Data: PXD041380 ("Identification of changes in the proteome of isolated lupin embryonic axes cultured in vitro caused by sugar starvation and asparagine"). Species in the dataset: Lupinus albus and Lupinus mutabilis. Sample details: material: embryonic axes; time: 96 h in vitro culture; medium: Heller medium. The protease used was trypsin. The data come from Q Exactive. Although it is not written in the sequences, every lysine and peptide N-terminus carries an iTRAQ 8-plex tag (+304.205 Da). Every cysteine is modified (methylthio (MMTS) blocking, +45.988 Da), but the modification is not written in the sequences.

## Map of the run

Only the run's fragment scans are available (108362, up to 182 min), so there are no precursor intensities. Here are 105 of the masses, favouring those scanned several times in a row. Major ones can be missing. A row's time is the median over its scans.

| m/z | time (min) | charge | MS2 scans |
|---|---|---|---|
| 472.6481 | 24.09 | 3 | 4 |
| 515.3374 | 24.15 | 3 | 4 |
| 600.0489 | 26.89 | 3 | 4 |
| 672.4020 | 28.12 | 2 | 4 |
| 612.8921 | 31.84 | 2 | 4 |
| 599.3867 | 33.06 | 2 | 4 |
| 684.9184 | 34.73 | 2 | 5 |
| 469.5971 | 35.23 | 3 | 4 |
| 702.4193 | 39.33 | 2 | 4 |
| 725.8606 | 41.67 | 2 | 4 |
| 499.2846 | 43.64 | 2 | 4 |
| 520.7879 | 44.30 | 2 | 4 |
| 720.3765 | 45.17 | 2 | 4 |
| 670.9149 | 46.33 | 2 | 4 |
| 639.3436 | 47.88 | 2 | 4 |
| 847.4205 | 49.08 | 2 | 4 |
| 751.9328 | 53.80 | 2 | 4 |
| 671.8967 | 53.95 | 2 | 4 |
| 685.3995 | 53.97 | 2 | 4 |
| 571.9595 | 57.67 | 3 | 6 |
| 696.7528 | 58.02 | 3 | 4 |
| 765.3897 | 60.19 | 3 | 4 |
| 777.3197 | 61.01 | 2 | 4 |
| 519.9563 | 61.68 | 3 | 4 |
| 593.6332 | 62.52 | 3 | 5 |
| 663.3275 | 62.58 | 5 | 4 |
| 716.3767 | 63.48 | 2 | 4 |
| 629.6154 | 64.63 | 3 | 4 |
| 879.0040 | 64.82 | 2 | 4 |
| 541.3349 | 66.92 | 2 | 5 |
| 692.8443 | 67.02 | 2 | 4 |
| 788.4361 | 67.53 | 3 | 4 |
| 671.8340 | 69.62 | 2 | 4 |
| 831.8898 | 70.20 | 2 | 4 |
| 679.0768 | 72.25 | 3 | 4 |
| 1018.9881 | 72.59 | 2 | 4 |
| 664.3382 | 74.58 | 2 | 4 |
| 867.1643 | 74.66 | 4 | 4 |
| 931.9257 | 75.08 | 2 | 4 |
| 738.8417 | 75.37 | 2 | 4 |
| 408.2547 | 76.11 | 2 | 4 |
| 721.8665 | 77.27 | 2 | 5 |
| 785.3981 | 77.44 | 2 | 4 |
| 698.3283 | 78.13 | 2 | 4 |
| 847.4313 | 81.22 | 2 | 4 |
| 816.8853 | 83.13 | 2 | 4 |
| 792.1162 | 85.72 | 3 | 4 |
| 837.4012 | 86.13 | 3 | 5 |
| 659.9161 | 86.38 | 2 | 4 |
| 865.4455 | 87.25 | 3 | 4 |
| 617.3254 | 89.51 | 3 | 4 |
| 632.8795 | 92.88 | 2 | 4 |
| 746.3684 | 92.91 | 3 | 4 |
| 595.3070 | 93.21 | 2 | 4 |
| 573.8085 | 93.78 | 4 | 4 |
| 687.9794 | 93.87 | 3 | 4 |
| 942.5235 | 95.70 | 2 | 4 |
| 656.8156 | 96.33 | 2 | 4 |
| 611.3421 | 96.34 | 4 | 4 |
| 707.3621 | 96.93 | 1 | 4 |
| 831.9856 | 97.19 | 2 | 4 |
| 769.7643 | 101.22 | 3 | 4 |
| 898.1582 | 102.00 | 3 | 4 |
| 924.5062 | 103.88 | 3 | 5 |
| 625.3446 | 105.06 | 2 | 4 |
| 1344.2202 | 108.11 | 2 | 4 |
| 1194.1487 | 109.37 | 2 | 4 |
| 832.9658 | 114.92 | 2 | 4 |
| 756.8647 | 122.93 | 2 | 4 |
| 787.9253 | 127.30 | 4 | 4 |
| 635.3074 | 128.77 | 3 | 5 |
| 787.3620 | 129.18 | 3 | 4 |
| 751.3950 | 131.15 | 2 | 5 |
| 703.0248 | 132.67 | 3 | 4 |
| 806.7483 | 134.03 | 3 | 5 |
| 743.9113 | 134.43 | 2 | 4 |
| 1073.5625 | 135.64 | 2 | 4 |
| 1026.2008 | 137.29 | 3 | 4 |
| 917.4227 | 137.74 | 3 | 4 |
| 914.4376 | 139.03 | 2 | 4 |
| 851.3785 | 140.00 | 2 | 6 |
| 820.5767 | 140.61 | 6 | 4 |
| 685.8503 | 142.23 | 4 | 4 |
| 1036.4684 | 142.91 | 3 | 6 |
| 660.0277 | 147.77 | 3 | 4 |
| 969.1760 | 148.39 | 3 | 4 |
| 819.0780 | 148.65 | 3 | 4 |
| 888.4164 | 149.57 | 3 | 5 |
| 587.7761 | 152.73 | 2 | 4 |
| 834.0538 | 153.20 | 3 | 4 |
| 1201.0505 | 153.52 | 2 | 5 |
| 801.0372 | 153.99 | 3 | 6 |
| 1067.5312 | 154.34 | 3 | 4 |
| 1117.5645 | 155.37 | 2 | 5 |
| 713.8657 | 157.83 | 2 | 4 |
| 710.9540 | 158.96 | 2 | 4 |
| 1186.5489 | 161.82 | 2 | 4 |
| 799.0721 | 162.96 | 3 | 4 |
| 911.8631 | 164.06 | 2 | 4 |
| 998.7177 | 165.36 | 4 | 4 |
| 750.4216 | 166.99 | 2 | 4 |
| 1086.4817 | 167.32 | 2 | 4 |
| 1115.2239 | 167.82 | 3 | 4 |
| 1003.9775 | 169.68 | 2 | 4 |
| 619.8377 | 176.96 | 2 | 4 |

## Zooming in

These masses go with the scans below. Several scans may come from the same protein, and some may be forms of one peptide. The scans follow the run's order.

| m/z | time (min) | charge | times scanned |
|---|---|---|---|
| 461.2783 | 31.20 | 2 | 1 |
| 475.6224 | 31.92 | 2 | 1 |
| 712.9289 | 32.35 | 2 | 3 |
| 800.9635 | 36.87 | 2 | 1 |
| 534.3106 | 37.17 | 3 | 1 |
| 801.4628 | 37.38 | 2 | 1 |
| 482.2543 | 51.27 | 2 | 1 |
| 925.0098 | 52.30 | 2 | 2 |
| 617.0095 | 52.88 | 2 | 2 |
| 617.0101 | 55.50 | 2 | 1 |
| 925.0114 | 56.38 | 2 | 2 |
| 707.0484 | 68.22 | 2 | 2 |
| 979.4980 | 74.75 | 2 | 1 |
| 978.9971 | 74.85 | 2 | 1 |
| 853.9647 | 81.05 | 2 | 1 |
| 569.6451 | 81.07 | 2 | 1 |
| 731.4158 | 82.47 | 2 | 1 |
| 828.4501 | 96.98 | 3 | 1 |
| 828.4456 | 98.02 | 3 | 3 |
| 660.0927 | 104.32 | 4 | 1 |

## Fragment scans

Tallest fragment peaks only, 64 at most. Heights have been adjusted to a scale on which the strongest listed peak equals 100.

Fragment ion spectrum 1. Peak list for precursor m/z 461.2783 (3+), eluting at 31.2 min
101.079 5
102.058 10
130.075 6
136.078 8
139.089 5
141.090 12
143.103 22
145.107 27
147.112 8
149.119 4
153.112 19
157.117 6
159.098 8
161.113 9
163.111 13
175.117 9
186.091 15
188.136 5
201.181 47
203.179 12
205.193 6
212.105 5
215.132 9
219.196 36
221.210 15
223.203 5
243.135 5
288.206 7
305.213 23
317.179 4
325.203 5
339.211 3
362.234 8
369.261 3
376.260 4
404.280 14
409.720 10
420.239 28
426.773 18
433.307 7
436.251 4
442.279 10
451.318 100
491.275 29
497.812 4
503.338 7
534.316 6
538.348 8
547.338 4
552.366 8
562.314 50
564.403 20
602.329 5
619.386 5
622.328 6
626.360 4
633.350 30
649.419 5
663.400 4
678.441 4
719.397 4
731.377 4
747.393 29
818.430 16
Assigned peaks: 305.213 -> whole tag, 420.239 -> b1, 433.307 -> y1-H2O, 451.318 -> y1, 491.275 -> b2, 534.316 -> a3, 562.314 -> b3, 564.403 -> y2, 633.350 -> b4, 719.397 -> a5, 747.393 -> b5, 818.430 -> b6
Peptide: DAAANAIK
Confidence: near certain
Competing matches: none

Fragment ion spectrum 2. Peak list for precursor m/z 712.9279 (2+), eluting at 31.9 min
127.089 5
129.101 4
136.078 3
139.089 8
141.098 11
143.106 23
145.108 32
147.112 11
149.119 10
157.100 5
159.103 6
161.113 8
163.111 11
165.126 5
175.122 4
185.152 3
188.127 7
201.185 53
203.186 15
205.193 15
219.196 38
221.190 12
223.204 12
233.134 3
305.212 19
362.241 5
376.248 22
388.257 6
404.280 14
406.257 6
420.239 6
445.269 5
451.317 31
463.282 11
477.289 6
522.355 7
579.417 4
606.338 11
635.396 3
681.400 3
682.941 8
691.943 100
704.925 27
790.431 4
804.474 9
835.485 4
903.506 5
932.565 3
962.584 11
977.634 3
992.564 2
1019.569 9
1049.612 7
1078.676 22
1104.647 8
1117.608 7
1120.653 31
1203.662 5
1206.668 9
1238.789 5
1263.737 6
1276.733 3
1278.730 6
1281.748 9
Assigned peaks: 305.212 -> whole tag, 376.248 -> b1, 445.269 -> b2-H2O, 451.317 -> y1, 463.282 -> b2, 522.355 -> y2, 790.431 -> b5, 903.506 -> b6, 962.584 -> y6, 1049.612 -> y7
Peptide: ASPETIAK
Confidence: very likely
Competing matches: none

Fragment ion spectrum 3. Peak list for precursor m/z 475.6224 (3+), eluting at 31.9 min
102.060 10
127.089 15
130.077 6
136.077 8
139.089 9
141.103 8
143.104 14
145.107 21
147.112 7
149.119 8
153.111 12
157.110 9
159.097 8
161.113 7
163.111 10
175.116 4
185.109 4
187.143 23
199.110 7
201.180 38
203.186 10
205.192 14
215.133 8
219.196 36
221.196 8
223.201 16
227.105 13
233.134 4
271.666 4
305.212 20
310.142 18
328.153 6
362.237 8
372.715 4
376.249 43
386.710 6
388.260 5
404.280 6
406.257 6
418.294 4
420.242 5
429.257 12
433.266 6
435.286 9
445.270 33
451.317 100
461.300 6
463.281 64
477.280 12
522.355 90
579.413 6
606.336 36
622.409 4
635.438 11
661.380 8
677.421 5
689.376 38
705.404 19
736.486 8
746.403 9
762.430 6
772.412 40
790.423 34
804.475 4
The same neutral mass as scan 2, at another charge and at about the same time. The peaks in common include that scan's b1, b2, b5, y1 and y2.
Assigned peaks: 305.212 -> whole tag, 376.249 -> b1, 433.266 -> y5^2, 435.286 -> a2, 445.270 -> b2-H2O, 451.317 -> y1, 463.281 -> b2, 522.355 -> y2, 635.438 -> y3, 661.380 -> a4, 689.376 -> b4, 736.486 -> y4, 762.430 -> a5, 772.412 -> b5-H2O, 790.423 -> b5
Peptide: ASPETIAK
Confidence: near certain
Competing matches: none

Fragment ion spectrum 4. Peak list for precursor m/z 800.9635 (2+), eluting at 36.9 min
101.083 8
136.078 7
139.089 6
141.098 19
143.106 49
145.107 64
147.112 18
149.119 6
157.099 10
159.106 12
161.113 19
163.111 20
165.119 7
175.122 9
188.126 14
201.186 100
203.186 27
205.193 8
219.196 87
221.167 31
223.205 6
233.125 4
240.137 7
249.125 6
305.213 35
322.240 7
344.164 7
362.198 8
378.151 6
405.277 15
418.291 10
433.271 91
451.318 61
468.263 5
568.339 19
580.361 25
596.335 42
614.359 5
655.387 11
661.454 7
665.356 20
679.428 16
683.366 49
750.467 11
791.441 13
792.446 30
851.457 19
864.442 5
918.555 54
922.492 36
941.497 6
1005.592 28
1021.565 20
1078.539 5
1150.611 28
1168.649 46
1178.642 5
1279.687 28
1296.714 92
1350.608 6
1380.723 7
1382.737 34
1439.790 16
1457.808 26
Assigned peaks: 136.078 -> immonium Y, 305.213 -> whole tag, 405.277 -> a1, 433.271 -> b1, 451.318 -> y1, 568.339 -> a2, 580.361 -> y2, 596.335 -> b2, 665.356 -> b3-H2O, 679.428 -> y3, 683.366 -> b3, 750.467 -> y4, 792.446 -> p-NH3^2, 851.457 -> b5, 918.555 -> y6, 922.492 -> b6, 1005.592 -> y7, 1021.565 -> b7, 1150.611 -> b8, 1168.649 -> y8
Peptide: QYSPAAVEK
Confidence: near certain
Competing matches: none

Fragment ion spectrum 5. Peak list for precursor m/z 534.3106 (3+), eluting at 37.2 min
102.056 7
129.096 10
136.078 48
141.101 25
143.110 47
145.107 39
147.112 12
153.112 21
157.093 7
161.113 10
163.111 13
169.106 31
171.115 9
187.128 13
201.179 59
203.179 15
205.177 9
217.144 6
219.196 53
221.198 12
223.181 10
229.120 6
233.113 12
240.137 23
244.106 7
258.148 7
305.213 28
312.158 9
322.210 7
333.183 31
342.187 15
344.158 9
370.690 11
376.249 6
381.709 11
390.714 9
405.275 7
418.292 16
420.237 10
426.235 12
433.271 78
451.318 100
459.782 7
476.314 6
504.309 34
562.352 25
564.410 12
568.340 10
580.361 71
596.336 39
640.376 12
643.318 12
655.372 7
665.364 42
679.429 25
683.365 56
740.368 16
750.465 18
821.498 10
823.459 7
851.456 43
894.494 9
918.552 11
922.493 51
The same neutral mass as scan 4, in a different charge state and at about the same time. The peaks in common include that scan's b3, b5, b6, y1, y2, y3, y4 and y6.
Assigned peaks: 102.056 -> immonium E, 136.078 -> immonium Y, 229.120 -> internal-VE, 240.137 -> internal-PAA, 305.213 -> whole tag, 405.275 -> a1, 433.271 -> b1, 451.318 -> y1, 459.782 -> y6^2, 562.352 -> y2-H2O, 568.340 -> a2, 580.361 -> y2, 596.336 -> b2, 655.372 -> a3, 679.429 -> y3, 683.365 -> b3, 750.465 -> y4, 821.498 -> y5, 823.459 -> a5, 851.456 -> b5, 894.494 -> a6, 918.552 -> y6, 922.493 -> b6
Peptide: QYSPAAVEK
Confidence: near certain
Competing matches: none

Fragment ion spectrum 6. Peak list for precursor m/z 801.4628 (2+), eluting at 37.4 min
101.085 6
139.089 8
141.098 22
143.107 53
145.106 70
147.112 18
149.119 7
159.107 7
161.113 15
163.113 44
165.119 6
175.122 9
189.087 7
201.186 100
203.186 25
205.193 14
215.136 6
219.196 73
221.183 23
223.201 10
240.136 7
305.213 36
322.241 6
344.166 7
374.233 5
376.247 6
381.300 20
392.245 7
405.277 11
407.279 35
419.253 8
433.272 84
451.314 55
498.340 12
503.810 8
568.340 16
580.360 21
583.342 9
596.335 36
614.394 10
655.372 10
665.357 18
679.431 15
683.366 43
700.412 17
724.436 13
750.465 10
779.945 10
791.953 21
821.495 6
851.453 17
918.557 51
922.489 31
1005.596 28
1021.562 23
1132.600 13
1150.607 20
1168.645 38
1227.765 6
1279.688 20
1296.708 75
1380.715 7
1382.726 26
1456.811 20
Assigned peaks: 240.136 -> internal-PAA, 305.213 -> whole tag, 405.277 -> a1, 433.272 -> b1, 451.314 -> y1, 568.340 -> a2, 580.360 -> y2, 596.335 -> b2, 655.372 -> a3, 665.357 -> b3-H2O, 679.431 -> y3, 683.366 -> b3, 750.465 -> y4, 791.953 -> p-H2O^2, 821.495 -> y5, 851.453 -> b5, 918.557 -> y6, 922.489 -> b6, 1005.596 -> y7, 1021.562 -> b7, 1132.600 -> b8-H2O, 1150.607 -> b8, 1168.645 -> y8
Peptide: QYSPAAVEK with an M+1 precursor
Confidence: near certain
Competing matches: none

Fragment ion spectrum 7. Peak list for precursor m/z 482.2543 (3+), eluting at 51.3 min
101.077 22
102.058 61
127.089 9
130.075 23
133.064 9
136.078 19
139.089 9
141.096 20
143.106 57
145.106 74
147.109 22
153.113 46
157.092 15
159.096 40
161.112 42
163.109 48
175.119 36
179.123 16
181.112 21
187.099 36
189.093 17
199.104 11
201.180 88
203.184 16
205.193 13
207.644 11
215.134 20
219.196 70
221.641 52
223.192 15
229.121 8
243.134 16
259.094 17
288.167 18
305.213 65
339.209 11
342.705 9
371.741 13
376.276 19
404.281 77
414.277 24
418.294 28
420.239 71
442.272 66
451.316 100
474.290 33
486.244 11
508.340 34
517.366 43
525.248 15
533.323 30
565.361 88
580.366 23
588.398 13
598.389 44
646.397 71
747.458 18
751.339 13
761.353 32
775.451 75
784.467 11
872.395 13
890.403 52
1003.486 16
Assigned peaks: 175.119 -> y1, 221.641 -> b1^2, 305.213 -> whole tag, 342.705 -> b3^2, 414.277 -> a1, 442.272 -> b1, 474.290 -> y3, 486.244 -> b6^2, 761.353 -> y6, 872.395 -> y7-H2O, 890.403 -> y7, 1003.486 -> y8
Peptide: HIEDGDLWR
Confidence: near certain
Competing matches: none

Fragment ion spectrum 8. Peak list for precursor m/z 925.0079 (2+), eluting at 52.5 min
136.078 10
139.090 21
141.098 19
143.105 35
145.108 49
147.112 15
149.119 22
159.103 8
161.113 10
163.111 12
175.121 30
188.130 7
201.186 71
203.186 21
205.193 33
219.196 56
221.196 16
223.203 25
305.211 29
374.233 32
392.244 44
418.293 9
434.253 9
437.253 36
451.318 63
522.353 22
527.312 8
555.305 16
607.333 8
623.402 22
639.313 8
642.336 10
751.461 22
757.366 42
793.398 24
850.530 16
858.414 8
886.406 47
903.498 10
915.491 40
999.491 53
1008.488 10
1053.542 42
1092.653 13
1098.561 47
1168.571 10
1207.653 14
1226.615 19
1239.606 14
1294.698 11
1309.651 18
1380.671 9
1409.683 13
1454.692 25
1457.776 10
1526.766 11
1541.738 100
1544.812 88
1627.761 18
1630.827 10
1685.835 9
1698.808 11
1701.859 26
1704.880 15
Assigned peaks: 136.078 -> immonium Y, 305.211 -> whole tag, 392.244 -> b1, 451.318 -> y1, 522.353 -> y2, 527.312 -> a2, 555.305 -> b2, 623.402 -> y3, 642.336 -> b3, 751.461 -> y4, 757.366 -> b4, 850.530 -> y5, 858.414 -> a5, 886.406 -> b5, 999.491 -> b6, 1092.653 -> y7, 1098.561 -> b7, 1226.615 -> b8, 1309.651 -> b9-H2O, 1457.776 -> y10
Peptide: SYSDELVQTAK
Confidence: near certain
Competing matches: none

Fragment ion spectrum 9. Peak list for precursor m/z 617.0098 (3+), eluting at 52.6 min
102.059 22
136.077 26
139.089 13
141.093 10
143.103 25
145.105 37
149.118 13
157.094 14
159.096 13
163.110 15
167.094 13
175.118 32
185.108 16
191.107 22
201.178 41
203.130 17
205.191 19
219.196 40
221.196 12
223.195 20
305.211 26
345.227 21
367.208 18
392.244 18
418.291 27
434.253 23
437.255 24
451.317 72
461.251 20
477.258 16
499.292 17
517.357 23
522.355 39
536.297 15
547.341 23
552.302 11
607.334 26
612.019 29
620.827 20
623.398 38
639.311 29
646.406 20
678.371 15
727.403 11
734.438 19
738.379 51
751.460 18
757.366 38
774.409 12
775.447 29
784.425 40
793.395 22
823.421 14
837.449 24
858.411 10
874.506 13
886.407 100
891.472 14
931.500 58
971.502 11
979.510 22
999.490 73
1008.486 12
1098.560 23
The same neutral mass as scan 8, at another charge and at about the same time. Shared peaks include scan 8's b4, b5, b6, b7, y1, y2, y3 and y4.
Assigned peaks: 136.077 -> immonium Y, 305.211 -> whole tag, 392.244 -> b1, 451.317 -> y1, 522.355 -> y2, 623.398 -> y3, 734.438 -> y4-NH3, 751.460 -> y4, 757.366 -> b4, 858.411 -> a5, 886.407 -> b5, 971.502 -> a6, 999.490 -> b6, 1098.560 -> b7
Peptide: SYSDELVQTAK
Confidence: near certain
Competing matches: none

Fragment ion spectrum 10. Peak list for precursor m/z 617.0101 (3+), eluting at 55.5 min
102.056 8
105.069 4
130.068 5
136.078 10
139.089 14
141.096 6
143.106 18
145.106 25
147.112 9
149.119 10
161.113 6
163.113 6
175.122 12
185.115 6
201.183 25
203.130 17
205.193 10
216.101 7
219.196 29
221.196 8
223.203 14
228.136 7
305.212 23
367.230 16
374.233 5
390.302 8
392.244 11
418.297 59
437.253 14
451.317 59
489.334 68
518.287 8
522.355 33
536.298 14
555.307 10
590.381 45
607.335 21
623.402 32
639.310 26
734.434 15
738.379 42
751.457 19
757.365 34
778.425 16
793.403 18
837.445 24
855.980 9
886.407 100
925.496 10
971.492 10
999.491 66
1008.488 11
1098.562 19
The same precursor as scan 9, but 3 min later. Shared peaks include scan 9's b4, b5, b6, b7, y1, y2, y3 and y4.
Assigned peaks: 102.056 -> immonium E, 305.212 -> whole tag, 367.230 -> y4-H2O^2, 392.244 -> b1, 451.317 -> y1, 522.355 -> y2, 555.307 -> b2, 623.402 -> y3, 734.434 -> y4-NH3, 751.457 -> y4, 757.365 -> b4, 886.407 -> b5, 971.492 -> a6, 999.491 -> b6, 1098.562 -> b7
Peptide: SYSDELVQTAK
Confidence: near certain
Competing matches: none

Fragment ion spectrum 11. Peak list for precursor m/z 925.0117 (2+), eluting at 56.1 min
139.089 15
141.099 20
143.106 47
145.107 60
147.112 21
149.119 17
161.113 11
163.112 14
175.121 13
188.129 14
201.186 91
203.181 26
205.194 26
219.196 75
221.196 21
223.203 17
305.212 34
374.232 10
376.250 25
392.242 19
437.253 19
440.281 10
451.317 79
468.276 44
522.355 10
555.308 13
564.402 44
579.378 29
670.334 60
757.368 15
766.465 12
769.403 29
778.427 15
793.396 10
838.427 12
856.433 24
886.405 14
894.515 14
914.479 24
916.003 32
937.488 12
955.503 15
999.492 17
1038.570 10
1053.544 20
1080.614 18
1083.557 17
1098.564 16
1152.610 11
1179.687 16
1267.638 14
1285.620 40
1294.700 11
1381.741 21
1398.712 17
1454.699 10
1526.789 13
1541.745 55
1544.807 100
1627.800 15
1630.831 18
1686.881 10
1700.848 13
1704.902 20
The same neutral mass as scan 10, at another charge. Shared peaks include scan 10's b1, b2, b4, b5, b6, b7, y1 and y2.
Assigned peaks: 305.212 -> whole tag, 392.242 -> b1, 451.317 -> y1, 522.355 -> y2, 555.308 -> b2, 757.368 -> b4, 886.405 -> b5, 916.003 -> p-H2O^2, 999.492 -> b6, 1098.564 -> b7, 1294.700 -> y9, 1398.712 -> b10
Peptide: SYSDELVQTAK
Confidence: likely
Competing matches: SYDSELVQTAK - long shot
Two adjacent residues could be the other way round.

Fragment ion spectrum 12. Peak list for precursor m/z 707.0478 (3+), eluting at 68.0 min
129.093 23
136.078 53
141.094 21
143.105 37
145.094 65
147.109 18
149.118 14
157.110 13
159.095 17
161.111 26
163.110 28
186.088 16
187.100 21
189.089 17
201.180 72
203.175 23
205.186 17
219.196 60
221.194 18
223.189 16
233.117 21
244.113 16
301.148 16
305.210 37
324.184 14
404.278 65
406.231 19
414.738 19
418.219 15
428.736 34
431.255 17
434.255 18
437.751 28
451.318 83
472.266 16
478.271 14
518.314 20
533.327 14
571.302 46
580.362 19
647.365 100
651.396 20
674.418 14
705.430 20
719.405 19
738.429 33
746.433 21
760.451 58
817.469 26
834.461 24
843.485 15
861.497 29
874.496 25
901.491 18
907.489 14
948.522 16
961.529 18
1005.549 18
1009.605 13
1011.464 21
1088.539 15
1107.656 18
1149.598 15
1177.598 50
Assigned peaks: 186.088 -> internal-GAG, 305.210 -> whole tag, 404.278 -> b1, 451.318 -> y1, 580.362 -> y2, 647.365 -> b3, 651.396 -> y3, 738.429 -> y4, 746.433 -> b4, 817.469 -> b5, 901.491 -> y5, 961.529 -> b7
Peptide: VQDVASGAGQYSAEK with an M+1 precursor
Confidence: very likely
Competing matches: none

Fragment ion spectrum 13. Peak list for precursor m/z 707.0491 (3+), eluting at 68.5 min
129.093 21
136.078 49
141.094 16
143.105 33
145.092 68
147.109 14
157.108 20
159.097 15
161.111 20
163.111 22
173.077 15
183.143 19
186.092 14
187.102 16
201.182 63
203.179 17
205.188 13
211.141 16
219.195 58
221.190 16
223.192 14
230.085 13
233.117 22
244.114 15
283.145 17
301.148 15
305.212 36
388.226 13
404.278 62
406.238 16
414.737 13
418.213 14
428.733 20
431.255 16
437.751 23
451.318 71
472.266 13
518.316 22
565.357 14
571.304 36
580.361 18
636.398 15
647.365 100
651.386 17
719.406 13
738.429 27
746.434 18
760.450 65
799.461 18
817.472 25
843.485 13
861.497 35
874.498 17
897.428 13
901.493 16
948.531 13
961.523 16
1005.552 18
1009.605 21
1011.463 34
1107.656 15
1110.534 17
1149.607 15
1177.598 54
Assigned peaks: 136.078 -> immonium Y, 305.212 -> whole tag, 451.318 -> y1, 565.357 -> y2, 636.398 -> y3, 799.461 -> y4, 897.428 -> b5, 1009.605 -> y6, 1011.463 -> b6, 1110.534 -> b7
Peptide: YNEADNVPLYANK
Confidence: very likely
Competing matches: none
Another precursor seems to contribute: VQDVASGAGQYSAEK/3 at m/z 706.71, with 580.361 -> y2, 647.365 -> b3, 738.429 -> y4, 746.434 -> b4, 817.472 -> b5, 901.493 -> y5, 961.523 -> b7

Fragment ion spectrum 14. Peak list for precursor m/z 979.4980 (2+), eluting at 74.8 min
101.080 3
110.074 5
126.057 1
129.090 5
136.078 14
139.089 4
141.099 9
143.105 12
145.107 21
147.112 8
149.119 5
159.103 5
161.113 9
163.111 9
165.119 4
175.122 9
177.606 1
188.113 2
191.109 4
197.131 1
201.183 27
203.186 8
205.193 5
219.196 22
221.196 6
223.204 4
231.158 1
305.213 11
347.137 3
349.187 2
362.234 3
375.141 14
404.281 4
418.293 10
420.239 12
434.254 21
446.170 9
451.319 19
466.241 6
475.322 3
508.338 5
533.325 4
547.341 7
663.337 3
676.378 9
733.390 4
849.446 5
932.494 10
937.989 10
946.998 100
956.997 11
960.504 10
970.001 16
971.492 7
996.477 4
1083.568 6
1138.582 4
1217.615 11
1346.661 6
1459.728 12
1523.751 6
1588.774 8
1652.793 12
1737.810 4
Assigned peaks: 175.122 -> y1, 305.213 -> whole tag, 349.187 -> y3, 434.254 -> b1, 547.341 -> b2, 676.378 -> b3, 733.390 -> b4, 849.446 -> y8, 946.998 -> p-CH4SO^2, 970.001 -> p-H2O^2, 996.477 -> y9, 1217.615 -> y12-CH4SO, 1346.661 -> y13-CH4SO, 1523.751 -> y14
Peptide: ELEGIDM(+15.99)SNIVSSSR with an M+1 precursor
Confidence: very likely
Competing matches: none

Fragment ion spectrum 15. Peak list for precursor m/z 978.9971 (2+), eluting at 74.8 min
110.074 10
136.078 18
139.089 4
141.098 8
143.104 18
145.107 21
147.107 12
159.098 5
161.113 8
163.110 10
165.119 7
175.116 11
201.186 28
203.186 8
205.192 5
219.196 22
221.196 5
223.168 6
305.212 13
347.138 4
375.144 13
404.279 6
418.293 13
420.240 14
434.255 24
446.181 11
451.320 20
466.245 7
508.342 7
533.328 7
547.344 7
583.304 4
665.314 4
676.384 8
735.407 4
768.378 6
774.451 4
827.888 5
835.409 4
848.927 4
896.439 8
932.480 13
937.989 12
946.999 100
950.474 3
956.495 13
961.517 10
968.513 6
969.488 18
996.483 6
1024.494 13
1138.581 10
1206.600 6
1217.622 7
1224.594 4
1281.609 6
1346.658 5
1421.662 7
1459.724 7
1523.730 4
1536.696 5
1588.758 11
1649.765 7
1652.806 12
Assigned peaks: 175.116 -> y1, 305.212 -> whole tag, 434.255 -> b1, 547.344 -> b2, 676.384 -> b3, 932.480 -> y9-CH4SO, 946.999 -> p-CH4SO^2, 961.517 -> b6, 996.483 -> y9, 1206.600 -> y11-H2O, 1217.622 -> y12-CH4SO, 1224.594 -> y11, 1281.609 -> y12, 1346.658 -> y13-CH4SO, 1523.730 -> y14
Peptide: ELEGIDM(+15.99)SNIVSSSR
Confidence: very likely
Competing matches: none

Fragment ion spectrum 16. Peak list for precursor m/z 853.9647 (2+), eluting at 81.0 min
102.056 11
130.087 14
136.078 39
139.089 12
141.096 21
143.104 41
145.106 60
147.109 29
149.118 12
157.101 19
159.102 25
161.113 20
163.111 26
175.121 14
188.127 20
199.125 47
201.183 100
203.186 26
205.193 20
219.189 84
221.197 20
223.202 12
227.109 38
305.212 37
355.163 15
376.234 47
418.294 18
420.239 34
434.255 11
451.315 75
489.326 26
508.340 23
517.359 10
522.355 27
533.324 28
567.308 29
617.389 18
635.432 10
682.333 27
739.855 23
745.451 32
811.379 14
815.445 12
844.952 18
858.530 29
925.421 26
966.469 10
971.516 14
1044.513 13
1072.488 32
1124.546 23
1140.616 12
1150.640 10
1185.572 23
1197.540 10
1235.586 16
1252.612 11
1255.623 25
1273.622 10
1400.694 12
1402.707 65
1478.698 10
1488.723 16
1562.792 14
Assigned peaks: 102.056 -> immonium E, 305.212 -> whole tag, 451.315 -> y1, 522.355 -> y2, 567.308 -> b2, 635.432 -> y3, 682.333 -> b3, 811.379 -> b4, 844.952 -> p-H2O^2, 925.421 -> b5, 1072.488 -> b6, 1140.616 -> y7, 1185.572 -> b7
Peptide: FDDENFIAK
Confidence: near certain
Competing matches: none

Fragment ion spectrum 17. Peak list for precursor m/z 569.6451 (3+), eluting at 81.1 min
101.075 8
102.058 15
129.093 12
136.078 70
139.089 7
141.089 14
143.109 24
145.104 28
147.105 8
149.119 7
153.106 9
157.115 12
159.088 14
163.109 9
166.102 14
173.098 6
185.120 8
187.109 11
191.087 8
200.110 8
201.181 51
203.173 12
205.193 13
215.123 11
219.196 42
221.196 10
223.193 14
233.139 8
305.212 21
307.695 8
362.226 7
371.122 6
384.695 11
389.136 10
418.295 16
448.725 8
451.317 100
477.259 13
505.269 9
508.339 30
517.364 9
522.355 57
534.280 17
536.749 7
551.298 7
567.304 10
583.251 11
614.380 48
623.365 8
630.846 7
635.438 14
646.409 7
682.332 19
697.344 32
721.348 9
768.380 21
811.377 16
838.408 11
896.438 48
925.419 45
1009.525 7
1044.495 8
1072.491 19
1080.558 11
Same neutral mass as scan 16, in a different charge state and at about the same time. The peaks in common include that scan's b2, b3, b4, b5, b6, y1, y2 and y3.
Assigned peaks: 305.212 -> whole tag, 451.317 -> y1, 522.355 -> y2, 567.304 -> b2, 635.438 -> y3, 682.332 -> b3, 811.377 -> b4, 925.419 -> b5, 1044.495 -> a6, 1072.491 -> b6
Peptide: FDDENFIAK
Confidence: near certain
Competing matches: none

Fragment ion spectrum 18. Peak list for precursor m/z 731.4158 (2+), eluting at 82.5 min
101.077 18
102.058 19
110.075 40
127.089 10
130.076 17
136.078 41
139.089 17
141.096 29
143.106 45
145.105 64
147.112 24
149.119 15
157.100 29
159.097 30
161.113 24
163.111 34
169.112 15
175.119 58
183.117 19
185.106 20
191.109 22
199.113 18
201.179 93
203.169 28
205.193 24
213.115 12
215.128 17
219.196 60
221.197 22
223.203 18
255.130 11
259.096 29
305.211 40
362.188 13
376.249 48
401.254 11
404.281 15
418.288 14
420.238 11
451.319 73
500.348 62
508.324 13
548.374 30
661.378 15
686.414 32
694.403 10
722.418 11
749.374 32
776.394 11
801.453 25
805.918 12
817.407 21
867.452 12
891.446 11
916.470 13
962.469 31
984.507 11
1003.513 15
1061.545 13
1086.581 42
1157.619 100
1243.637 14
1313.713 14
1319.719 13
Assigned peaks: 175.119 -> y1, 305.211 -> whole tag, 376.249 -> b1, 500.348 -> y4, 661.378 -> b4, 686.414 -> y6, 722.418 -> p-H2O^2, 776.394 -> b5, 801.453 -> y7, 916.470 -> y8, 962.469 -> b7, 1061.545 -> b8, 1086.581 -> y10
Peptide: AGLDDADVLIR
Confidence: near certain
Competing matches: none

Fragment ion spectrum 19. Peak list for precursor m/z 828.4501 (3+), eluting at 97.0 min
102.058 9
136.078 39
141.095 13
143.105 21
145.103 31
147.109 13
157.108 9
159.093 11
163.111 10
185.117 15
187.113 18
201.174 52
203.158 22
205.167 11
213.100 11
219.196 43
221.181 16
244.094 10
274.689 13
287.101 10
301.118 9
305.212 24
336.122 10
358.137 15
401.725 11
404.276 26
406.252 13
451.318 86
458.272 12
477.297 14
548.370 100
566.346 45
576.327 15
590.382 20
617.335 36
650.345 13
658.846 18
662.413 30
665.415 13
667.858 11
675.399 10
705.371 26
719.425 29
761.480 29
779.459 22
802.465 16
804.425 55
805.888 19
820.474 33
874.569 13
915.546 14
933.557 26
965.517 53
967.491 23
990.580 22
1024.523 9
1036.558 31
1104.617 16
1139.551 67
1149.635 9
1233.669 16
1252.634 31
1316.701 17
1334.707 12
Assigned peaks: 305.212 -> whole tag, 451.318 -> y1, 477.297 -> b2, 566.346 -> y2, 590.382 -> b3, 617.335 -> y9-NH3^2, 665.415 -> y3, 719.425 -> b4, 779.459 -> y4, 802.465 -> b5-H2O, 820.474 -> b5, 915.546 -> b6-H2O, 933.557 -> b6, 965.517 -> y6, 990.580 -> b7, 1036.558 -> y7, 1104.617 -> b8, 1149.635 -> y8, 1233.669 -> b9, 1316.701 -> b10-H2O, 1334.707 -> b10
Peptide: TALETLGNETLAGENVDK
Confidence: near certain
Competing matches: none

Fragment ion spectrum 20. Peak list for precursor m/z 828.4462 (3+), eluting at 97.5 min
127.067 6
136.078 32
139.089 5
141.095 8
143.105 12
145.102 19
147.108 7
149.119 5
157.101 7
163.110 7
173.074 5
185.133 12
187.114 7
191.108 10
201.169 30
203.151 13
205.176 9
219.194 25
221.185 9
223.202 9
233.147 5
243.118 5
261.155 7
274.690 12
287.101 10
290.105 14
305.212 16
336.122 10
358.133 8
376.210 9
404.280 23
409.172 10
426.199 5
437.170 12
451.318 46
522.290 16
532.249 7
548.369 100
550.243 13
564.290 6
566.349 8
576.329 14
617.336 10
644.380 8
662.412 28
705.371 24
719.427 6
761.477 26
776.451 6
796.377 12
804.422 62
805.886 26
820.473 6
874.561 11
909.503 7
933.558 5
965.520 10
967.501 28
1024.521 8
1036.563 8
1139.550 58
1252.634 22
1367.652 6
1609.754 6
The same precursor as scan 19. Shared peaks include scan 19's b4, b5, b6, y1, y2, y6 and y7.
Assigned peaks: 305.212 -> whole tag, 451.318 -> y1, 566.349 -> y2, 617.336 -> y9-NH3^2, 719.427 -> b4, 820.473 -> b5, 933.558 -> b6, 965.520 -> y6, 1036.563 -> y7
Peptide: TALETLGNETLAGENVDK
Confidence: very likely
Competing matches: none

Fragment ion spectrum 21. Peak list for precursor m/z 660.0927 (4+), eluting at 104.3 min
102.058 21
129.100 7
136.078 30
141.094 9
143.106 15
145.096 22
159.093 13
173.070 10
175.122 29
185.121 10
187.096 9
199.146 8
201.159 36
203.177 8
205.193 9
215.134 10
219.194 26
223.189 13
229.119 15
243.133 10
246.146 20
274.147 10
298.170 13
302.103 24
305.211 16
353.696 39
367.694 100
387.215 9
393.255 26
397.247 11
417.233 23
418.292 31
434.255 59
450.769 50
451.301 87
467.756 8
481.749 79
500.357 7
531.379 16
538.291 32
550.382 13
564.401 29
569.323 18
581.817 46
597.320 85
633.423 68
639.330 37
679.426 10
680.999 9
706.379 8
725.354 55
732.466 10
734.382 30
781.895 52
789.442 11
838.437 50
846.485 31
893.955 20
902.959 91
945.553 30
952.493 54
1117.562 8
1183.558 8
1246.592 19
Assigned peaks: 136.078 -> immonium Y, 175.122 -> y1, 229.119 -> internal-VE, 243.133 -> internal-EL, 305.211 -> whole tag, 367.694 -> b3^2, 393.255 -> y6^2, 417.233 -> b4^2, 434.255 -> b1, 450.769 -> y7^2, 481.749 -> b5^2, 500.357 -> y4, 538.291 -> b6^2, 569.323 -> a2, 581.817 -> y9^2, 597.320 -> b2, 639.330 -> y10^2, 706.379 -> a3, 725.354 -> y12^2, 734.382 -> b3, 781.895 -> y13^2, 838.437 -> y14^2, 893.955 -> y15-H2O^2, 902.959 -> y15^2, 952.493 -> y16^2
Peptide: EYHVELLGDN(+0.98)FDDRELIVR
Confidence: near certain
Competing matches: none

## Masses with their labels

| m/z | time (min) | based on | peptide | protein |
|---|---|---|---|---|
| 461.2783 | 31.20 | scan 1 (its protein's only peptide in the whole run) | DAAANAIK | Glycosyltransferase (A0AAV1W0Z3) (rests on one peptide) |
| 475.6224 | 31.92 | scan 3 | ASPETIAK | Fructose-bisphosphate aldolase (A0A6A5N0C5) |
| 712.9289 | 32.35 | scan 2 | ASPETIAK | Fructose-bisphosphate aldolase (A0A6A5N0C5) |
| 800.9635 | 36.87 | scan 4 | QYSPAAVEK | Valine--tRNA ligase, mitochondrial (A0AAV1W9H8) |
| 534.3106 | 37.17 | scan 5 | QYSPAAVEK | Valine--tRNA ligase, mitochondrial (A0AAV1W9H8) |
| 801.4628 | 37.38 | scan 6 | QYSPAAVEK with an M+1 precursor | Valine--tRNA ligase, mitochondrial (A0AAV1W9H8) |
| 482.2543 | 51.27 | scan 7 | HIEDGDLWR | DHHA1 domain-containing protein (A0AAV1YF05) |
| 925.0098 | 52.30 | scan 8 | SYSDELVQTAK | Fructose-bisphosphate aldolase (A0A6A5N0C5) |
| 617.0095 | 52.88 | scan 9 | SYSDELVQTAK | Fructose-bisphosphate aldolase (A0A6A5N0C5) |
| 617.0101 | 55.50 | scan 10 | SYSDELVQTAK | Fructose-bisphosphate aldolase (A0A6A5N0C5) |
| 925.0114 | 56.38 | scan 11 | SYSDELVQTAK (uncertain) | Fructose-bisphosphate aldolase (A0A6A5N0C5), if the peptide is right |
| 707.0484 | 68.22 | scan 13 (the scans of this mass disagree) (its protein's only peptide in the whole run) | YNEADNVPLYANK | Transmembrane 9 superfamily member (A0A6A4QAH1) (rests on one peptide) |
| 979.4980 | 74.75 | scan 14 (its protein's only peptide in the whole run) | ELEGIDM(+15.99)SNIVSSSR with an M+1 precursor | Putative histone chaperone domain CHZ (A0A6A4Q558) (rests on one peptide) |
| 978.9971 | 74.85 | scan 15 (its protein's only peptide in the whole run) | ELEGIDM(+15.99)SNIVSSSR | Putative histone chaperone domain CHZ (A0A6A4Q558) (rests on one peptide) |
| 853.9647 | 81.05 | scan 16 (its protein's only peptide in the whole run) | FDDENFIAK | Peptidyl-prolyl cis-trans isomerase (A0A6A5PJH4) (rests on one peptide) |
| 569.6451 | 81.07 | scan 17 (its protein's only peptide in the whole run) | FDDENFIAK | Peptidyl-prolyl cis-trans isomerase (A0A6A5PJH4) (rests on one peptide) |
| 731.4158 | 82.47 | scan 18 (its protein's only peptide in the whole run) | AGLDDADVLIR | t-SNARE coiled-coil homology domain-containing protein (A0A6A4PW86) (rests on one peptide) |
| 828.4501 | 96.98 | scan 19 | TALETLGNETLAGENVDK | DHHA1 domain-containing protein (A0AAV1YF05) |
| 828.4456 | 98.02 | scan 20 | TALETLGNETLAGENVDK | DHHA1 domain-containing protein (A0AAV1YF05) |
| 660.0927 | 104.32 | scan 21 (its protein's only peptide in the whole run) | EYHVELLGDN(+0.98)FDDRELIVR | Alpha-mannosidase (A0AAV1X6I7) (rests on one peptide) |

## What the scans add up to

- Scans 2, 3, 8, 9 and 10: 2 peptides of Fructose-bisphosphate aldolase (Lalb_Chr06g0165771, A0A6A5N0C5, Lupinus albus). These scans cover residues 46-56 and 277-284 of its 394 residues. Scan 11 may belong here too.
- Scans 7, 19 and 20: 2 peptides of DHHA1 domain-containing protein (LLUT_LOCUS33672, A0AAV1YF05, Lupinus luteus). These scans cover residues 92-109 and 156-164 of its 329 residues.